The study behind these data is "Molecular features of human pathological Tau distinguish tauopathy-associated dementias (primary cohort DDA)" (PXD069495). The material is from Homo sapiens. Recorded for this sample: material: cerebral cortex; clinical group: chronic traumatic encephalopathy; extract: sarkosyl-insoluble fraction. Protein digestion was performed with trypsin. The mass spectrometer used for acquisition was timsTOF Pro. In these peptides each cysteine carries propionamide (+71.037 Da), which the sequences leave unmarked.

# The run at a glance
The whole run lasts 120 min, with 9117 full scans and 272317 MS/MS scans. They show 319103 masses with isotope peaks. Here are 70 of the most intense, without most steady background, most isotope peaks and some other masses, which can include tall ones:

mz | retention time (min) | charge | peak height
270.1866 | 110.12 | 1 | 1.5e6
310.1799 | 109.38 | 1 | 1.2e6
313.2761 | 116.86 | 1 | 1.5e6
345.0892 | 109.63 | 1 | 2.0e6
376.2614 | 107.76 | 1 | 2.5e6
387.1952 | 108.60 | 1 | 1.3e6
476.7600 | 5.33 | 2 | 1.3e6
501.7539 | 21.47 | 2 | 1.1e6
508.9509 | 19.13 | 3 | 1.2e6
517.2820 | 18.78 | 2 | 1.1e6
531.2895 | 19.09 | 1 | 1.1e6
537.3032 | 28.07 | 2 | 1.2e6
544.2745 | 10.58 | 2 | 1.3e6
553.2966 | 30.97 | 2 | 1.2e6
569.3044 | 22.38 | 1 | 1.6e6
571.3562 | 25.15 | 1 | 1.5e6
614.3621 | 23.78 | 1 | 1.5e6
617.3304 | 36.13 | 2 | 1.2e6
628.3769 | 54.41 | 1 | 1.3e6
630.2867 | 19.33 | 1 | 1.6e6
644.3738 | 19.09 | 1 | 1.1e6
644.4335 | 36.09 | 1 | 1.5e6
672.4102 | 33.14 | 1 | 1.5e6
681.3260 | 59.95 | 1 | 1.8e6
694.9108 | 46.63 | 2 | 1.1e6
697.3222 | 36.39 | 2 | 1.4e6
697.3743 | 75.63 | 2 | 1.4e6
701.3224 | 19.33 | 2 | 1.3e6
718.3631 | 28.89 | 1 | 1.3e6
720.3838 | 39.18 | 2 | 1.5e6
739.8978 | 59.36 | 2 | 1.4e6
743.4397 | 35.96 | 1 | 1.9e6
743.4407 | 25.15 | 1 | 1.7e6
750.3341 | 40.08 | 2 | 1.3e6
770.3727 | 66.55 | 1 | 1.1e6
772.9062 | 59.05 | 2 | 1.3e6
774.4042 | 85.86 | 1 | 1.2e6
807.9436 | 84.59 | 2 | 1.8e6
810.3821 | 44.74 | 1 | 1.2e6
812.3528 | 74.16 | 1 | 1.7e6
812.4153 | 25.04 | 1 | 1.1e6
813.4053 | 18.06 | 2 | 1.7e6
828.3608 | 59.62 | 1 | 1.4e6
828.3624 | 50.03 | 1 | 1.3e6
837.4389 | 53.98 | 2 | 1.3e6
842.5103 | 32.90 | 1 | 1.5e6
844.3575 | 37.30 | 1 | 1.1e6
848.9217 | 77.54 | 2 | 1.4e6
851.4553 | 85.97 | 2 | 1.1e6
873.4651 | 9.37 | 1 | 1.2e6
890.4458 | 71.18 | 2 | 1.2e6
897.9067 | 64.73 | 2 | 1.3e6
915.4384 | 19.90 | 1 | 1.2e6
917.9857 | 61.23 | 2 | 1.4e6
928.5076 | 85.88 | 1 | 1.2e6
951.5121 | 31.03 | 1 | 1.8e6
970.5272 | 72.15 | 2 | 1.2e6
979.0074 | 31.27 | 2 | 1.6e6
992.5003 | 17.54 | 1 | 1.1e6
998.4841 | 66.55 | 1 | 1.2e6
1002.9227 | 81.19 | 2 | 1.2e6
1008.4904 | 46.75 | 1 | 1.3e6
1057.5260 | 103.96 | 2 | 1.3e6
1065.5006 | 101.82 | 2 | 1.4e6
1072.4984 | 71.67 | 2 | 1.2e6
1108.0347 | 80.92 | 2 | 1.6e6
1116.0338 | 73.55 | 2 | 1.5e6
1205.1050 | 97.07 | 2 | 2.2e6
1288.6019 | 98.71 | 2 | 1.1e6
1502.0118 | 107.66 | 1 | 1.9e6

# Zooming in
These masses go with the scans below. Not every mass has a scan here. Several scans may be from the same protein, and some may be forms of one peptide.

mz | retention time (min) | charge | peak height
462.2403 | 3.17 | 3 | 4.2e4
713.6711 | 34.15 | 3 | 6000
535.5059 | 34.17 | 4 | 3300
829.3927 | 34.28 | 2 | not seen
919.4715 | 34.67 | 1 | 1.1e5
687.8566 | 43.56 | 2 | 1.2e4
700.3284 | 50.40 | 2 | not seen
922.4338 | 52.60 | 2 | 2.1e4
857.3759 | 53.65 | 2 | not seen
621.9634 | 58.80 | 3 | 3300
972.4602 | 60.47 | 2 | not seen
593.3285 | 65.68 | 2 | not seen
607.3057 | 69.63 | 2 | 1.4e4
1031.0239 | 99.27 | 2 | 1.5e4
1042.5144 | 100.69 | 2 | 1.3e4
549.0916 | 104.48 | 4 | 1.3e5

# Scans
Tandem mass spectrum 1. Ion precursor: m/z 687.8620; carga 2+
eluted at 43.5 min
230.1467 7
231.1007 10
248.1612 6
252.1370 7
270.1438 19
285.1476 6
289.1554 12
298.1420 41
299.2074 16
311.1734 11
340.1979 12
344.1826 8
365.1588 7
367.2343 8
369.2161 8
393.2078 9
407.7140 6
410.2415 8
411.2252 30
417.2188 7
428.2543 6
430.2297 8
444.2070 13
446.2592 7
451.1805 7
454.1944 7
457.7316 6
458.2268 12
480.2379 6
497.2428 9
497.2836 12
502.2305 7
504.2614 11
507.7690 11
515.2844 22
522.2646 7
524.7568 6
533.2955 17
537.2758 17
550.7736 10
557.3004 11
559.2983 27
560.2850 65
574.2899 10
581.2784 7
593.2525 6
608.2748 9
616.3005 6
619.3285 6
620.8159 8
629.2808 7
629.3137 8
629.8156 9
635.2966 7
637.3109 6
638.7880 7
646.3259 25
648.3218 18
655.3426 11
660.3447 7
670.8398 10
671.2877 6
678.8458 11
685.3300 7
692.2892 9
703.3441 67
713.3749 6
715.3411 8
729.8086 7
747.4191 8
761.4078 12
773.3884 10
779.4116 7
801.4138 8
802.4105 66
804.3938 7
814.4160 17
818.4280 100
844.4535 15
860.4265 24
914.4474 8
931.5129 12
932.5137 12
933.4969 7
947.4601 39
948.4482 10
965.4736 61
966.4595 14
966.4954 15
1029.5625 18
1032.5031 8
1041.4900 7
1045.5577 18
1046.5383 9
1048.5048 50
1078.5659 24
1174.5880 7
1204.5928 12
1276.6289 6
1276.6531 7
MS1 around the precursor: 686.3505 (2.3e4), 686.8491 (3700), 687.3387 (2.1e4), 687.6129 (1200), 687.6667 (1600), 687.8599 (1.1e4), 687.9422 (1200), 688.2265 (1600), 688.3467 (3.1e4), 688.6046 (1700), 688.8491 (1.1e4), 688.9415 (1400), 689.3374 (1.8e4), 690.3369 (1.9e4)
Candidate peptides:
  VTENLGLDSEVAK, probability 0.99
Protein: Contactin-associated protein-like 5 (CNTNAP5, Q8WYK1)
Peak labels: {"299.2074": "y3-H2O", "428.2543": "y4-H2O", "444.2070": "b4", "446.2592": "y4", "515.2844": "y5-H2O", "533.2955": "y5", "557.3004": "b5", "629.8156": "y12-NH3++", "648.3218": "y6", "761.4078": "y7", "818.4280": "y8", "931.5129": "y9", "932.5137": "y9 M+1", "1045.5577": "y10", "1174.5880": "y11"}

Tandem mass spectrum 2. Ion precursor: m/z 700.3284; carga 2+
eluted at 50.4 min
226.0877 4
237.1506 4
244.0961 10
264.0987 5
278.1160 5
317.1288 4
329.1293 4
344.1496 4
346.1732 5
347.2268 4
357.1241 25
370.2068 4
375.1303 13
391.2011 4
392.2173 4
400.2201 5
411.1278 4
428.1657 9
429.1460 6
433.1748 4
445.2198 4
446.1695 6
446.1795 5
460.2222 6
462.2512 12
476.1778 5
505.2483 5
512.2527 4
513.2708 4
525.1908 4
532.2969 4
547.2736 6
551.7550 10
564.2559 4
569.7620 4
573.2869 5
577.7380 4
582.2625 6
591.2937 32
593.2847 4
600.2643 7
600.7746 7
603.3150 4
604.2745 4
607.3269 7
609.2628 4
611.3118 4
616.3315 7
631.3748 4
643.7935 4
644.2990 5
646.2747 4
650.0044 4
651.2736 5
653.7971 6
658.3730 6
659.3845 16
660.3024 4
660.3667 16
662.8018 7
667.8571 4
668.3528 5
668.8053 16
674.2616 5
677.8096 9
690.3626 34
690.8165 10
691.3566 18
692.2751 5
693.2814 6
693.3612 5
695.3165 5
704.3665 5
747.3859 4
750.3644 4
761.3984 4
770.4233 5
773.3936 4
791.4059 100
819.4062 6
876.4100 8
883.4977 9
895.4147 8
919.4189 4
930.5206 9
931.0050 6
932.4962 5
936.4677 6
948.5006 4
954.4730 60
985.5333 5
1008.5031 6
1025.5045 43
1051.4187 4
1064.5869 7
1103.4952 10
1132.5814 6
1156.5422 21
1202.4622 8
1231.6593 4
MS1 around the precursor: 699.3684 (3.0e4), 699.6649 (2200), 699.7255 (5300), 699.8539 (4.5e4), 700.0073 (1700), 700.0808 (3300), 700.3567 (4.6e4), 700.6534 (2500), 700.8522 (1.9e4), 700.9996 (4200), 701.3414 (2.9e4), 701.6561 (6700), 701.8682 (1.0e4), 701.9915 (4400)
Candidate peptides:
  ENMAYTVECLR, probability 0.99
Protein: Cytochrome b-c1 complex subunit 2, mitochondrial (UQCRC2, P22695)
Peak labels: {"244.0961": "b2", "317.1288": "internal-NMA", "357.1241": "b3-H2O", "375.1303": "b3", "428.1657": "b4-H2O", "429.1460": "b4-NH3", "445.2198": "y3-NH3", "446.1695": "b4", "462.2512": "y3", "569.7620": "y9-H2O++", "573.2869": "y4-H2O", "591.2937": "y4", "690.3626": "y5", "692.2751": "b6-H2O", "773.3936": "y6-H2O", "791.4059": "y6", "936.4677": "y7-H2O", "954.4730": "y7", "1025.5045": "y8", "1156.5422": "y9"}

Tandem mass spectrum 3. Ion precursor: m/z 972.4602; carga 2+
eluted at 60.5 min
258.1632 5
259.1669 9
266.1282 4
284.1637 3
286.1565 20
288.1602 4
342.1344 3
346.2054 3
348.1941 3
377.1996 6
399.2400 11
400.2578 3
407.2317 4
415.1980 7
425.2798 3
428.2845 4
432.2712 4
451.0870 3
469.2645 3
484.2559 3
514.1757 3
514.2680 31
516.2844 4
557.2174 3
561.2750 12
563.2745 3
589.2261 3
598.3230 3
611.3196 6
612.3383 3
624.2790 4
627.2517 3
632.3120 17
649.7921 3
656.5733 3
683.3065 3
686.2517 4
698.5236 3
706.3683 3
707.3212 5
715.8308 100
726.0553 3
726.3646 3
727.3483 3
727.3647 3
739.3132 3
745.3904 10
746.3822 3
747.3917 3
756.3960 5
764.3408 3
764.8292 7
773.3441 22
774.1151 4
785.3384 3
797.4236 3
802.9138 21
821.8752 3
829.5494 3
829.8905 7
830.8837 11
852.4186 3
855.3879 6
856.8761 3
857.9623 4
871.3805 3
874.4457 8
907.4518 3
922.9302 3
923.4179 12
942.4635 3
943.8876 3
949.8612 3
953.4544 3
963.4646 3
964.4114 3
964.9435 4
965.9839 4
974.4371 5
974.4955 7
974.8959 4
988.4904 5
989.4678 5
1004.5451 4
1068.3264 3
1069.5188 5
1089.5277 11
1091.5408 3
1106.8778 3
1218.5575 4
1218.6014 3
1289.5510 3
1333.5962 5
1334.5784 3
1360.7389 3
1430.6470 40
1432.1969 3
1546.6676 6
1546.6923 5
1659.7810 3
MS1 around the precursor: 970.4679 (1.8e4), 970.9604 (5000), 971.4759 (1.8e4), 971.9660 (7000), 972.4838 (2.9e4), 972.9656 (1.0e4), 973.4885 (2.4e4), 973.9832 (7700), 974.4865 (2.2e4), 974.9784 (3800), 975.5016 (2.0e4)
Candidate peptides:
  VWLDPN(deam)ETNEIANANSR, probability 0.98
Protein: Large ribosomal subunit protein eL19 (RPL19, P84098)
Peak labels: {"258.1632": "a2", "286.1565": "b2", "399.2400": "b3", "415.1980": "internal-WLD", "514.2680": "b4", "557.2174": "internal-PN(deam)ETN", "561.2750": "y5", "611.3196": "b5", "632.3120": "y6", "707.3212": "y13-NH3++", "715.8308": "y13++", "745.3904": "y7", "764.3408": "y14-H2O++", "764.8292": "y14-NH3++", "773.3441": "y14++", "829.8905": "y15++", "855.3879": "b7", "874.4457": "y8", "922.9302": "y16++", "963.4646": "prec-H2O++", "988.4904": "y9", "1089.5277": "y10", "1218.5575": "y11", "1333.5962": "y12", "1430.6470": "y13"}

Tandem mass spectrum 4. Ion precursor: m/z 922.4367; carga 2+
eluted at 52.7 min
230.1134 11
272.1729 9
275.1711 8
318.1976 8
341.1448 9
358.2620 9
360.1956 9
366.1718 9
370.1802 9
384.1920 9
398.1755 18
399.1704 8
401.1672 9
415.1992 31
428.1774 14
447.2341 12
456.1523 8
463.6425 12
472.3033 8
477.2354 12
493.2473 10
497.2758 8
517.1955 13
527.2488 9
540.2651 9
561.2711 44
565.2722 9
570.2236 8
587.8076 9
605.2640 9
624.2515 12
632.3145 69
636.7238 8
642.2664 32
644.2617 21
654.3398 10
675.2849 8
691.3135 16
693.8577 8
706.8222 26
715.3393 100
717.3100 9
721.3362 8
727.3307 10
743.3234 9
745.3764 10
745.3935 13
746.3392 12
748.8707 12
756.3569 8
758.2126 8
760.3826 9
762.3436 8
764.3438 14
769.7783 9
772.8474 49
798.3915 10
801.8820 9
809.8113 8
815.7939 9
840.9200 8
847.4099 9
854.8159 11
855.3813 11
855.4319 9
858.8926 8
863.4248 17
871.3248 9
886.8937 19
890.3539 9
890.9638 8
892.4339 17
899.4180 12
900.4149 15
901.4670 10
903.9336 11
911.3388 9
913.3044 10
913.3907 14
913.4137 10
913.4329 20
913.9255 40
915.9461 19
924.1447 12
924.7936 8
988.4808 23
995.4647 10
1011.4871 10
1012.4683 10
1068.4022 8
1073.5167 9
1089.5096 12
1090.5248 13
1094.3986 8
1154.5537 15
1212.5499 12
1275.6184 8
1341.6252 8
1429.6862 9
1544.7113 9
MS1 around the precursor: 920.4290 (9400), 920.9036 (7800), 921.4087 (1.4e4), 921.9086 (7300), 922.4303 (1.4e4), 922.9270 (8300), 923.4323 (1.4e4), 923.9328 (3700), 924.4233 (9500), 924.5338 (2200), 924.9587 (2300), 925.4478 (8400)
Compared with scan 3, the neutral mass is about 100.05 Da lighter. Shared peaks include scan 3's y5, y6, y7, y9 and y10.
Candidate peptides:
  WLDPNETNEIANANSR, probability 0.99
Protein: Large ribosomal subunit protein eL19 (RPL19, P84098)
Peak labels: {"272.1729": "a2", "341.1448": "internal-PNE", "415.1992": "b3", "447.2341": "y4", "561.2711": "y5", "632.3145": "y6", "706.8222": "y13-NH3++", "715.3393": "y13++", "745.3935": "y7", "764.3438": "y14-NH3++", "772.8474": "y14++", "913.4329": "prec-H2O++", "913.9255": "prec-NH3++", "988.4808": "y9", "1089.5096": "y10", "1212.5499": "b10", "1429.6862": "y13", "1544.7113": "y14"}

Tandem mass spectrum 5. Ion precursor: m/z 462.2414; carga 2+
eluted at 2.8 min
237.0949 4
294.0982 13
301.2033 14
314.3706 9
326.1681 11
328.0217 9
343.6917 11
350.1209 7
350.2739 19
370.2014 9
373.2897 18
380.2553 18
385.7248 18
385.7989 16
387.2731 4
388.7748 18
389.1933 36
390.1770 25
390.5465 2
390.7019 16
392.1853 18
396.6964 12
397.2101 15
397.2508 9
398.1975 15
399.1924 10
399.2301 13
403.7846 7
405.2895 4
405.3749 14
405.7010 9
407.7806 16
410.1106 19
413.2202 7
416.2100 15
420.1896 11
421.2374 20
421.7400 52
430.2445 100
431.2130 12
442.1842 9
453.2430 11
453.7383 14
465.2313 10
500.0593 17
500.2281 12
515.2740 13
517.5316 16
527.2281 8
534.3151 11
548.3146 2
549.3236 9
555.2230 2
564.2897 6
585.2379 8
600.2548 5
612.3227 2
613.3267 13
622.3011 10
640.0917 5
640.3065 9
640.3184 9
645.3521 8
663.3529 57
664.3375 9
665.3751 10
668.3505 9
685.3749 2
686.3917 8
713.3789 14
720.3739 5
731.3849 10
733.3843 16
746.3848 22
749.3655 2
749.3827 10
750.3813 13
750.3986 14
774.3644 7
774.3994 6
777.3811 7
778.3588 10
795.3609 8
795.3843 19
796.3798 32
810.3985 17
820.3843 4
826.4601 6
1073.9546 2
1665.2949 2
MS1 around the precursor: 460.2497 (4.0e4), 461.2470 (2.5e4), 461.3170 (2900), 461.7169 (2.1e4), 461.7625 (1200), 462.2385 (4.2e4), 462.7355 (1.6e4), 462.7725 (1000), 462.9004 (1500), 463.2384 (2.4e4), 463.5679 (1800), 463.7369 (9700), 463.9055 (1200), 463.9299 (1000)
Candidate peptides:
  LM(ox)EHIHK, probability 0.99
Protein: Large ribosomal subunit protein eL19 (RPL19, P84098)
Peak labels: {"389.1933": "b6++", "390.1770": "b3", "396.6964": "y6-H2O++", "397.2508": "y3", "405.7010": "y6++", "430.2445": "prec-CH4SO++", "453.2430": "prec-H2O++", "527.2281": "b4", "534.3151": "y4", "612.3227": "a5", "622.3011": "b5-H2O", "640.3065": "b5", "645.3521": "y5-H2O", "663.3529": "y5", "713.3789": "b6-CH4SO", "749.3827": "a6", "777.3811": "b6", "810.3985": "y6"}

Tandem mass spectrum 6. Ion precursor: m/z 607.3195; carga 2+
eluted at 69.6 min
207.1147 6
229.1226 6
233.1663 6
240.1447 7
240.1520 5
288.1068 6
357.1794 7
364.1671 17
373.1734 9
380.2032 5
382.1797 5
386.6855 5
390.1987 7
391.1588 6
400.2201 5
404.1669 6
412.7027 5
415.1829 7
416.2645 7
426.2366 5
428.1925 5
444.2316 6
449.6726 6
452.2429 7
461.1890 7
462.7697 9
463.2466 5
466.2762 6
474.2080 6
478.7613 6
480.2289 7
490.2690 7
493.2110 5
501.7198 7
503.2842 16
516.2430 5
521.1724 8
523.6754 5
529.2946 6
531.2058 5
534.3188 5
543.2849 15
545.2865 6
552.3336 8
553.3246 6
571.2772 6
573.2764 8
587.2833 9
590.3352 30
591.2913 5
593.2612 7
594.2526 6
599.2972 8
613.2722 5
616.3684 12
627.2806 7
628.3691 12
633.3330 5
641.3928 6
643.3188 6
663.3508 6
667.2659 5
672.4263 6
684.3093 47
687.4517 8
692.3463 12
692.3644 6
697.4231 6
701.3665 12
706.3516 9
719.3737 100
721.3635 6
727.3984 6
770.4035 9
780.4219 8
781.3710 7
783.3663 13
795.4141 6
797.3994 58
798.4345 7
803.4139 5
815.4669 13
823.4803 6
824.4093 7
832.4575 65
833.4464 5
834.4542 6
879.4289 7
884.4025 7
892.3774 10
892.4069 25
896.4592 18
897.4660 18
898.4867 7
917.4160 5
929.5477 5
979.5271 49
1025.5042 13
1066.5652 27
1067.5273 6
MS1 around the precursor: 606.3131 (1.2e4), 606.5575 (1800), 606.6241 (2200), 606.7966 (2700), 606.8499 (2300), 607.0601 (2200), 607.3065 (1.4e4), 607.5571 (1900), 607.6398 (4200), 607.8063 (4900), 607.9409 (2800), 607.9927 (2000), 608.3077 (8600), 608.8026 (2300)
Candidate peptides:
  FSFIEGCLVK, probability 0.99
Protein: Mitogen-activated protein kinase kinase kinase kinase 4 (MAP4K4, O95819)
Peak labels: {"207.1147": "a2", "364.1671": "b3-H2O", "382.1797": "b3", "444.2316": "internal-GCLV", "490.2690": "y8++", "590.3352": "y5", "701.3665": "y6-H2O", "719.3737": "y6", "832.4575": "y7", "979.5271": "y8", "1066.5652": "y9", "1067.5273": "b9"}

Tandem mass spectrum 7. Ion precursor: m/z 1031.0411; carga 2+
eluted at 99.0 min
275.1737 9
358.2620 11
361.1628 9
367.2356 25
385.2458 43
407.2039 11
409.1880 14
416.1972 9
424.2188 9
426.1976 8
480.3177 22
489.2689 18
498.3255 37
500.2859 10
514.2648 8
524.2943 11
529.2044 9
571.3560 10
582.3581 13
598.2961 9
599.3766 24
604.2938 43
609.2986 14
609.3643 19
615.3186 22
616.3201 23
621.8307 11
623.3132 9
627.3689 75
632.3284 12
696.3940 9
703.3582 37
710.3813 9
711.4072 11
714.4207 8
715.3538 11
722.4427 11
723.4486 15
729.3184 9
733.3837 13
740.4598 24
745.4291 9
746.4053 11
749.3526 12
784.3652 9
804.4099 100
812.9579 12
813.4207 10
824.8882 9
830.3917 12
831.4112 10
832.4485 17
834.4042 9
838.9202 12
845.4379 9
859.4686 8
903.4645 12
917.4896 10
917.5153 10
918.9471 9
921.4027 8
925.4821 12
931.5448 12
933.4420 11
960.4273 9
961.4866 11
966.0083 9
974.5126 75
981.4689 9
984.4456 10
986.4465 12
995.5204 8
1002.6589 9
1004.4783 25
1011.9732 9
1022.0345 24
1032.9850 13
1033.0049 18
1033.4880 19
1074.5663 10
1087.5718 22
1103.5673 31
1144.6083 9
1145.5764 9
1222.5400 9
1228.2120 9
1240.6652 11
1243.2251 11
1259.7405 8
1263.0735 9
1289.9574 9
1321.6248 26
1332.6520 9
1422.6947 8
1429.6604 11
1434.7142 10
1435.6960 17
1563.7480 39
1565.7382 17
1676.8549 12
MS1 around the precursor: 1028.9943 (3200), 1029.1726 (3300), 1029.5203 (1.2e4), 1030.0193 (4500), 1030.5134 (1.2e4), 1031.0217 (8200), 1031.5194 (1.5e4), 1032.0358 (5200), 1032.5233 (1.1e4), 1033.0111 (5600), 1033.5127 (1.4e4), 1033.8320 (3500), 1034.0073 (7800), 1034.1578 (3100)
Candidate peptides:
  SLAILESMVLNSHDLYQK, probability 0.90
Protein: Engulfment and cell motility protein 1 (ELMO1, Q92556)
Peak labels: {"275.1737": "y2", "367.2356": "b4-H2O", "385.2458": "b4", "480.3177": "b5-H2O", "498.3255": "b5", "599.3766": "a6", "609.3643": "b6-H2O", "627.3689": "b6", "696.3940": "b7-H2O", "830.3917": "y14-NH3++", "838.9202": "y14++", "845.4379": "b8", "1004.4783": "y8", "1022.0345": "prec-H2O++", "1240.6652": "b12-H2O", "1434.7142": "y12", "1563.7480": "y13", "1676.8549": "y14"}

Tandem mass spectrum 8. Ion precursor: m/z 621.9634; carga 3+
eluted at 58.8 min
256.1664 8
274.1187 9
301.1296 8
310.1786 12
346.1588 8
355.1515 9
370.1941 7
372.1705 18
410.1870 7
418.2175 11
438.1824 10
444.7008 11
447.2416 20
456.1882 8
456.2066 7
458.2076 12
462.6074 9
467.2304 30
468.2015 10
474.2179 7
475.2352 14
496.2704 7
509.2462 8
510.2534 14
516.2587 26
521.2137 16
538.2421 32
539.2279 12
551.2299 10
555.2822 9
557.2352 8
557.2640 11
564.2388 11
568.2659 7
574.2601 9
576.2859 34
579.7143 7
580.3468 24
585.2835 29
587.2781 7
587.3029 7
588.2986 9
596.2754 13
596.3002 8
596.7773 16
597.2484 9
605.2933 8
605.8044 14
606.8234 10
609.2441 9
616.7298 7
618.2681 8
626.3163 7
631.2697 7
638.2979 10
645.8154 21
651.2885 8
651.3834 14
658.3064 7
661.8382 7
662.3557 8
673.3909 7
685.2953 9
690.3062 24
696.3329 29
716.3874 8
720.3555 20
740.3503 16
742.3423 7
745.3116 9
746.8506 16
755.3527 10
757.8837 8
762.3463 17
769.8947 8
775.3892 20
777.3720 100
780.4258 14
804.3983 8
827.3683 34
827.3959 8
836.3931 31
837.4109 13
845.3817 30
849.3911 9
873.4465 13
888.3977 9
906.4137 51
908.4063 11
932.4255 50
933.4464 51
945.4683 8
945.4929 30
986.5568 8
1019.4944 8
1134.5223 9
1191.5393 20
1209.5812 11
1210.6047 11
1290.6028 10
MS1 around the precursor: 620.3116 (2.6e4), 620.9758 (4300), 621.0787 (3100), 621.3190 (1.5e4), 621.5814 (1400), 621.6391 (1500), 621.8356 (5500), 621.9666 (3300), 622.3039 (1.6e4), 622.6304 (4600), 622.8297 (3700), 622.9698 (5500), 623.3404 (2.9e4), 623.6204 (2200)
Candidate peptides:
  QGWTTVGDLEGCVHYK, probability 0.99
Protein: Mitogen-activated protein kinase kinase kinase kinase 4 (MAP4K4, O95819)
Peak labels: {"310.1786": "y2", "372.1705": "b3", "444.7008": "y7-H2O++", "447.2416": "y3", "456.1882": "b4-NH3", "468.2015": "internal-GCVH", "510.2534": "y8++", "557.2352": "b5-NH3", "574.2601": "b5", "587.2781": "y10-H2O++", "596.2754": "y10++", "596.7773": "y10++ M+1", "645.8154": "y11++", "696.3329": "y12++", "720.3555": "y5", "746.8506": "y13++", "777.3720": "y6", "827.3683": "b8-H2O", "845.3817": "b8", "888.3977": "y7-H2O", "906.4137": "y7", "1019.4944": "y8", "1134.5223": "y9", "1191.5393": "y10", "1290.6028": "y11"}

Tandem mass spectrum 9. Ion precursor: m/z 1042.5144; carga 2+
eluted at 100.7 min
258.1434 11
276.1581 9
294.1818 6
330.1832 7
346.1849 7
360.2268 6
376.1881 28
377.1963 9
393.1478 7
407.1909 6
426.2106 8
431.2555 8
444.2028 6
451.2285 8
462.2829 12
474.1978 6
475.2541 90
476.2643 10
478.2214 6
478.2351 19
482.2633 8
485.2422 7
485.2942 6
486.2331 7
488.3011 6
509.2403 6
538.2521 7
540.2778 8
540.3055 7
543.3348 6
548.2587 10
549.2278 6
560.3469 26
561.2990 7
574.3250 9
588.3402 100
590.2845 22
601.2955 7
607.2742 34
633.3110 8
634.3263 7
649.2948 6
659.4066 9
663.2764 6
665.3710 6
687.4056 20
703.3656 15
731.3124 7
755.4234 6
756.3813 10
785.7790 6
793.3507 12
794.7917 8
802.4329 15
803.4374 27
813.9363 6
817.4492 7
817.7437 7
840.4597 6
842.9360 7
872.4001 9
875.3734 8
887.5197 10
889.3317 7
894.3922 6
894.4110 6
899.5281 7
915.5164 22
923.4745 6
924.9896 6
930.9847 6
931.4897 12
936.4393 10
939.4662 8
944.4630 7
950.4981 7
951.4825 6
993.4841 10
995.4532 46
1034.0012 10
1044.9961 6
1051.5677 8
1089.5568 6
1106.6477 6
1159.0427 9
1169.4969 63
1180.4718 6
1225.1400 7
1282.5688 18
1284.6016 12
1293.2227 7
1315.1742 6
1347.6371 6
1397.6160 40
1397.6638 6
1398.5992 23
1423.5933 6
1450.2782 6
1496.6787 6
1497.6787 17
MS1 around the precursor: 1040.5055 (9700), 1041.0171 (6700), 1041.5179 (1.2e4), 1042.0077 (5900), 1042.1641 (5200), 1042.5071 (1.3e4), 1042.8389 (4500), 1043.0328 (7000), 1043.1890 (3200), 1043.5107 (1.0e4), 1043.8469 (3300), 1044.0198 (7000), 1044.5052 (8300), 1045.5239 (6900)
Candidate peptides:
  VIFDIVDLCTTWEAMEK, probability 0.99
Protein: Aldo-keto reductase family 1 member C3 (AKR1C3, P42330)
Peak labels: {"258.1434": "y2-H2O", "276.1581": "y2", "360.2268": "b3", "376.1881": "internal-IFD", "407.1909": "y3", "475.2541": "b4", "478.2351": "y4", "560.3469": "a5", "588.3402": "b5", "607.2742": "y5", "659.4066": "a6", "687.4056": "b6", "793.3507": "y6", "802.4329": "b7", "887.5197": "a8", "894.4110": "y7", "915.5164": "b8", "936.4393": "y15++", "995.4532": "y8", "1034.0012": "prec-NH3++", "1089.5568": "b9", "1169.4969": "y9", "1282.5688": "y10", "1397.6160": "y11", "1496.6787": "y12"}

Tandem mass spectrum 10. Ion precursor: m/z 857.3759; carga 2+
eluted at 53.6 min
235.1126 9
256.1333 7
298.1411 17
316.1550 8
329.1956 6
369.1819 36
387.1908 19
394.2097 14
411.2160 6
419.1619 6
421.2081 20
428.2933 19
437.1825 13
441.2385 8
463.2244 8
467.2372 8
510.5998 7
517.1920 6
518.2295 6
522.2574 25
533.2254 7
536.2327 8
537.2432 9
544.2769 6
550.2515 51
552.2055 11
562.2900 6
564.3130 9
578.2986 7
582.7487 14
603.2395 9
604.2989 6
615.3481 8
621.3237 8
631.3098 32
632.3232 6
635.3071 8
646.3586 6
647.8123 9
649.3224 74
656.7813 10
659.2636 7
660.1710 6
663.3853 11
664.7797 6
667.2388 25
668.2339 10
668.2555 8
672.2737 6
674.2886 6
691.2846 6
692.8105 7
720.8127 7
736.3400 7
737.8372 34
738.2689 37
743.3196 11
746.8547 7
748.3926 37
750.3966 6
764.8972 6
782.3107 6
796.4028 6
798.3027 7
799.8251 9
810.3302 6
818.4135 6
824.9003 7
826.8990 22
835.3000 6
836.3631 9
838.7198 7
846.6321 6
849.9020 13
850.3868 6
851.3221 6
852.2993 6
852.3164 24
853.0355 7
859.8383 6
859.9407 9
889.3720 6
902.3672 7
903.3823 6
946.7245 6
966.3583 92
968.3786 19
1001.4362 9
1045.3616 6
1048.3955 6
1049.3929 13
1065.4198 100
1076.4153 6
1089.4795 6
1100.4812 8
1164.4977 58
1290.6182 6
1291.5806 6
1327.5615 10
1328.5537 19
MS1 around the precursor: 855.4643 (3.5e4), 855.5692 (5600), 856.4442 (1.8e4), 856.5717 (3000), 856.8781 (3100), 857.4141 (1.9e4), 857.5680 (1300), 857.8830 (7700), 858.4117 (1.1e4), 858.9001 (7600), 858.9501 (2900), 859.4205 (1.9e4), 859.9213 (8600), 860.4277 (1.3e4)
Candidate peptides:
  DLSAYVVNNADDM(ox)DR, probability 0.99
Protein: Kinesin-like protein KIF3A (KIF3A, Q9Y496)
Peak labels: {"298.1411": "b3-H2O", "316.1550": "b3", "369.1819": "b4-H2O", "387.1908": "b4", "421.2081": "internal-SAYV", "437.1825": "y3", "522.2574": "a5", "533.2254": "y9++", "550.2515": "b5", "552.2055": "y4", "582.7487": "y10++", "603.2395": "y5-CH4SO", "621.3237": "a6", "631.3098": "b6-H2O", "649.3224": "b6", "667.2388": "y5", "691.2846": "y12-NH3++", "738.2689": "y6", "743.3196": "y13++", "748.3926": "b7", "835.3000": "y7-NH3", "852.3164": "y7", "902.3672": "y8-CH4SO", "966.3583": "y8", "1001.4362": "y9-CH4SO", "1048.3955": "y9-NH3", "1065.4198": "y9", "1164.4977": "y10", "1327.5615": "y11"}

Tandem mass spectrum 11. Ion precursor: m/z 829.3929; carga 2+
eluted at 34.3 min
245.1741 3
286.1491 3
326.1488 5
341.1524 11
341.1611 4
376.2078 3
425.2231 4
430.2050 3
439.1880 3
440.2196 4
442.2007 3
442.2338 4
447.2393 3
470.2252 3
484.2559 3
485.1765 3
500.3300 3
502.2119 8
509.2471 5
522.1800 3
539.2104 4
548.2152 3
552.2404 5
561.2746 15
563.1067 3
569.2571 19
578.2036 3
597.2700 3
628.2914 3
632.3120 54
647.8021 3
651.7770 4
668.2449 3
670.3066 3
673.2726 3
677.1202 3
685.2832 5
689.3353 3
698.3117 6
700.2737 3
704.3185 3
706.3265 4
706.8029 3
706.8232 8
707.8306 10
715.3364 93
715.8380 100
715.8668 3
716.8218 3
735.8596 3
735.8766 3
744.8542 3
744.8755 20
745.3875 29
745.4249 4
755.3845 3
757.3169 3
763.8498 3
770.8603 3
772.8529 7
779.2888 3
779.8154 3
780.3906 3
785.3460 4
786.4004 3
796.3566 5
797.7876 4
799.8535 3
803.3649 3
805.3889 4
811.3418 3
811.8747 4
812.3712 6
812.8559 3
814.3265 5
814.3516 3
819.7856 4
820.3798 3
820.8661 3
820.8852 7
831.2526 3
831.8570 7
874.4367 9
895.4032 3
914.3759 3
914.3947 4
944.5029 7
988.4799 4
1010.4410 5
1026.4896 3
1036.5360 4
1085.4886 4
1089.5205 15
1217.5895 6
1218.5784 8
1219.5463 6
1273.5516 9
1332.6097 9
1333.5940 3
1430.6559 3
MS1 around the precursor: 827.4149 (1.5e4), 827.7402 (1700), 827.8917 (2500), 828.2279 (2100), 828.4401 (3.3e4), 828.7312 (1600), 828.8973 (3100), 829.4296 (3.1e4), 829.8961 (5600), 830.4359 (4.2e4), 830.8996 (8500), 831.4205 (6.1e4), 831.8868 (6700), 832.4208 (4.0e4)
Relative to scan 4, the neutral mass is about 186.09 Da lighter. Shared peaks include that scan's y5, y6, y7, y9, y10, y13++ and y14++.
Candidate peptides:
  LDPNETNEIANANSR, probability 0.99
Protein: Large ribosomal subunit protein eL19 (RPL19, P84098)
Peak labels: {"430.2050": "y4-NH3", "440.2196": "b4", "561.2746": "y5", "569.2571": "b5", "632.3120": "y6", "670.3066": "b6", "685.2832": "internal-PNETNE", "706.3265": "y13-H2O++", "706.8232": "y13-NH3++", "715.3364": "y13++", "715.8380": "y13++ M+1", "745.3875": "y7", "763.8498": "y14-H2O++", "772.8529": "y14++", "820.3798": "prec-H2O++", "820.8852": "prec-NH3++", "874.4367": "y8", "988.4799": "y9", "1026.4896": "b9", "1089.5205": "y10", "1218.5784": "y11", "1332.6097": "y12"}

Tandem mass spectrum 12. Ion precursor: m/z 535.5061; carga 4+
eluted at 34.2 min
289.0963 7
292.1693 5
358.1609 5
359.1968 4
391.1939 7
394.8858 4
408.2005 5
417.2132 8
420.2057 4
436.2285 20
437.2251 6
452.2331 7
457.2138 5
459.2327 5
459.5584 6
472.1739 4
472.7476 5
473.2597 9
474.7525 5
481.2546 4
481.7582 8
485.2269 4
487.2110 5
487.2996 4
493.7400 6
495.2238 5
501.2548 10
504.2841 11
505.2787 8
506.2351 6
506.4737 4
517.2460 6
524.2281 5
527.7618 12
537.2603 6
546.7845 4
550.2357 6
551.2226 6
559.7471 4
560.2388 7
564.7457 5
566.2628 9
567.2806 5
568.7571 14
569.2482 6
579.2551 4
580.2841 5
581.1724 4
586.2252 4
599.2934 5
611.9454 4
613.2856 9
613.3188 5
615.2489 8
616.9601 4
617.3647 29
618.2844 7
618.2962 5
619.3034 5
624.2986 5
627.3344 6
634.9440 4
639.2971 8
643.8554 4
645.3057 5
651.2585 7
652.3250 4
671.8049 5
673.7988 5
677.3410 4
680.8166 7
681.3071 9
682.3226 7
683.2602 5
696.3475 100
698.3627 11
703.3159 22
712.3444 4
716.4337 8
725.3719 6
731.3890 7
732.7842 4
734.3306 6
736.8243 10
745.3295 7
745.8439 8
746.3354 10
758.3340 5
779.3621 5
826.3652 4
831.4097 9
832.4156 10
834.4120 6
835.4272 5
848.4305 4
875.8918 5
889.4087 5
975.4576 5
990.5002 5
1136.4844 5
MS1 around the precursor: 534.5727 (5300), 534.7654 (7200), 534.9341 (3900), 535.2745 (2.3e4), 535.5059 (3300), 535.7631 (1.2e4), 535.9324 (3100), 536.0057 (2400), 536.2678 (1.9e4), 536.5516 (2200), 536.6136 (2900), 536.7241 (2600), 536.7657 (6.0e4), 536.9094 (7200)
Candidate peptides:
  YKPVCNQVECHPYFNR, probability 0.99
Protein: Aldo-keto reductase family 1 member C3 (AKR1C3, P42330)
Peak labels: {"292.1693": "b2", "417.2132": "y6++", "436.2285": "y3", "493.7400": "b8-NH3++", "559.7471": "y8-H2O++", "560.2388": "y8-NH3++", "568.7571": "y8++", "599.2934": "y4", "618.2844": "y9++", "645.3057": "b5-NH3", "673.7988": "y10-NH3++", "682.3226": "y10++", "696.3475": "y5", "712.3444": "internal-PVCNQV", "826.3652": "y12++", "875.8918": "y13++", "1136.4844": "y8"}

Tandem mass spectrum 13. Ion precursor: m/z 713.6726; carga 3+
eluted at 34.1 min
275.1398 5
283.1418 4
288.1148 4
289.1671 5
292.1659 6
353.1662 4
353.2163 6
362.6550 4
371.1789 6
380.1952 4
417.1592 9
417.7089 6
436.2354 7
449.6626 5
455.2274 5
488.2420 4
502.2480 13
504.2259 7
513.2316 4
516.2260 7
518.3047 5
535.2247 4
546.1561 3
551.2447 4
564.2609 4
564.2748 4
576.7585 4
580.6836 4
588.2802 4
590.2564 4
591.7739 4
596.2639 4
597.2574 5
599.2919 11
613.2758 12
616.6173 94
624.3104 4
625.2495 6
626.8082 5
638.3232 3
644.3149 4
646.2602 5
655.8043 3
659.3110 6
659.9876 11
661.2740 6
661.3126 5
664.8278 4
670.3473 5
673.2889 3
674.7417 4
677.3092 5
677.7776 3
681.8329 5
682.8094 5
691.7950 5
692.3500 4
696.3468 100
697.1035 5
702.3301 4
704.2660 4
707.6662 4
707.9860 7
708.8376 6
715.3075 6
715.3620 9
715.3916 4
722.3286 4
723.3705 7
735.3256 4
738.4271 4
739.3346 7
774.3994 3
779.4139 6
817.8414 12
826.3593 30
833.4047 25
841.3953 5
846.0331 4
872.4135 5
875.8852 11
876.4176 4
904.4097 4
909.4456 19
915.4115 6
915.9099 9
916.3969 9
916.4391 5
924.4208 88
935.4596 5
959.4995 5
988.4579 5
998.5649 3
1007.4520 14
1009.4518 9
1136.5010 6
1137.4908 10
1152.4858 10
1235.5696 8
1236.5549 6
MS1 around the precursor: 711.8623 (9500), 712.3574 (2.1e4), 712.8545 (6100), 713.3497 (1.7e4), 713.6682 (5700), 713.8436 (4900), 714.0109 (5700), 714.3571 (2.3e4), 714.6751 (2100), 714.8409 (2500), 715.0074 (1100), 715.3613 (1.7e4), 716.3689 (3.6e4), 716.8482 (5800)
The same neutral mass as scan 12, at another charge and at about the same time. Recurring here: that scan's b2, y3, y4, y5, y8, y12++ and y13++.
Candidate peptides:
  YKPVCNQVECHPYFNR, probability 0.99
Protein: Aldo-keto reductase family 1 member C3 (AKR1C3, P42330)
Peak labels: {"275.1398": "b2-NH3", "289.1671": "y2", "292.1659": "b2", "436.2354": "y3", "502.2480": "b8++", "504.2259": "y7++", "516.2260": "internal-VCNQ", "599.2919": "y4", "613.2758": "internal-PVCNQ", "616.6173": "y14+++", "644.3149": "b5-H2O", "659.3110": "y15+++", "696.3468": "y5", "707.6662": "prec-H2O+++", "707.9860": "prec-NH3+++", "722.3286": "b11++", "739.3346": "y11++", "817.8414": "y12-NH3++", "826.3593": "y12++", "833.4047": "y6", "875.8852": "y13++", "915.4115": "y14-H2O++", "915.9099": "y14-NH3++", "924.4208": "y14++", "988.4579": "y15++", "1007.4520": "y7", "1136.5010": "y8", "1235.5696": "y9"}

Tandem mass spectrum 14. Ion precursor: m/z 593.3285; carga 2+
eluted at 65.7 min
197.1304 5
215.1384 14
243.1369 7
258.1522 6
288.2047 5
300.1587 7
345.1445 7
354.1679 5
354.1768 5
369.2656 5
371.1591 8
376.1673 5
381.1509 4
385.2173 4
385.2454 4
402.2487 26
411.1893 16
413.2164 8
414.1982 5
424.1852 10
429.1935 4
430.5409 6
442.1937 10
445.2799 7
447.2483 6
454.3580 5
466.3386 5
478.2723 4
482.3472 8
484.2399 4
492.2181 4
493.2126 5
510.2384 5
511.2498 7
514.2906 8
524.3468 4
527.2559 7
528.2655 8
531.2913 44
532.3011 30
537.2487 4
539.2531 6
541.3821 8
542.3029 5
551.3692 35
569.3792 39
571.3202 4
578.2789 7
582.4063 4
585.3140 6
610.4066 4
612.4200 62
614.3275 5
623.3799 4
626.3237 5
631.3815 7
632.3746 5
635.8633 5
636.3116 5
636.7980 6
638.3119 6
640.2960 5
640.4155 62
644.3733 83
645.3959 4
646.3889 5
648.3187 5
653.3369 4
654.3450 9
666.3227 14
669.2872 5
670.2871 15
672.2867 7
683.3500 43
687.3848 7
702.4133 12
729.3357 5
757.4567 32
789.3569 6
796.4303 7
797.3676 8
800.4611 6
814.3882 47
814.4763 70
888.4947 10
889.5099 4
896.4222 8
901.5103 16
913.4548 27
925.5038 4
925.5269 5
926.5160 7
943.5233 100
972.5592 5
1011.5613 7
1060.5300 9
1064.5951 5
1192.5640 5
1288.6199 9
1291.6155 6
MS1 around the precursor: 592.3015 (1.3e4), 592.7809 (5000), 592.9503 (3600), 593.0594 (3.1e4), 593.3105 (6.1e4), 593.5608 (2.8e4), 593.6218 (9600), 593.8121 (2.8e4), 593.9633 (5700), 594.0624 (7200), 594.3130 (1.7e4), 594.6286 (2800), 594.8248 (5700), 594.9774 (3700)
Candidate peptides:
  EIEGLLENIR, probability 0.99
Protein: Kinesin-like protein KIF3A (KIF3A, Q9Y496)
Peak labels: {"215.1384": "a2", "243.1369": "b2", "288.2047": "y2", "300.1587": "internal-IEG", "354.1679": "b3-H2O", "385.2173": "y3-NH3", "402.2487": "y3", "411.1893": "b4-H2O", "429.1935": "b4", "531.2913": "y4", "644.3733": "y5", "757.4567": "y6", "814.4763": "y7", "925.5038": "y8-H2O", "943.5233": "y8"}

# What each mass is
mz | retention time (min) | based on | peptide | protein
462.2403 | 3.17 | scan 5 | LM(ox)EHIHK | RPL19
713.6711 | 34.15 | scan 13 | YKPVCNQVECHPYFNR | AKR1C3
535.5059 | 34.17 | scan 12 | YKPVCNQVECHPYFNR | AKR1C3
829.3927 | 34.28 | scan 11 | LDPNETNEIANANSR | RPL19
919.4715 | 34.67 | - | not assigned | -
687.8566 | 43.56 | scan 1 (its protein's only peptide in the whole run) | VTENLGLDSEVAK | CNTNAP5 (rests on one peptide)
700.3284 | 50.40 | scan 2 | ENMAYTVECLR | UQCRC2
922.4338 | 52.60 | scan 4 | WLDPNETNEIANANSR | RPL19
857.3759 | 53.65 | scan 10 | DLSAYVVNNADDM(ox)DR | KIF3A
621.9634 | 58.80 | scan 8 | QGWTTVGDLEGCVHYK | MAP4K4
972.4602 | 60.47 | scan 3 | VWLDPN(deam)ETNEIANANSR | RPL19
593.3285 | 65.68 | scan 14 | EIEGLLENIR | KIF3A
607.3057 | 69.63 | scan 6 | FSFIEGCLVK | MAP4K4
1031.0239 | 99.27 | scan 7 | SLAILESMVLNSHDLYQK | ELMO1
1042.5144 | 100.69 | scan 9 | VIFDIVDLCTTWEAMEK | AKR1C3
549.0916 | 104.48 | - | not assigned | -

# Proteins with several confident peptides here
- Scans 3, 4, 5 and 11: 4 peptides of Large ribosomal subunit protein eL19 (RPL19, P84098). These scans cover residues 22-38 and 138-144 of its 196 residues.
- Scans 6 and 8: 2 peptides of Mitogen-activated protein kinase kinase kinase kinase 4 (MAP4K4, O95819). These scans cover residues 263-272 and 1012-1027 of its 1239 residues.
- Scans 9, 12 and 13: 2 peptides of Aldo-keto reductase family 1 member C3 (AKR1C3, P42330). These scans cover residues 137-153 and 184-199 of its 323 residues.
- Scans 10 and 14: 2 peptides of Kinesin-like protein KIF3A (KIF3A, Q9Y496). These scans cover residues 183-197 and 570-579 of its 699 residues.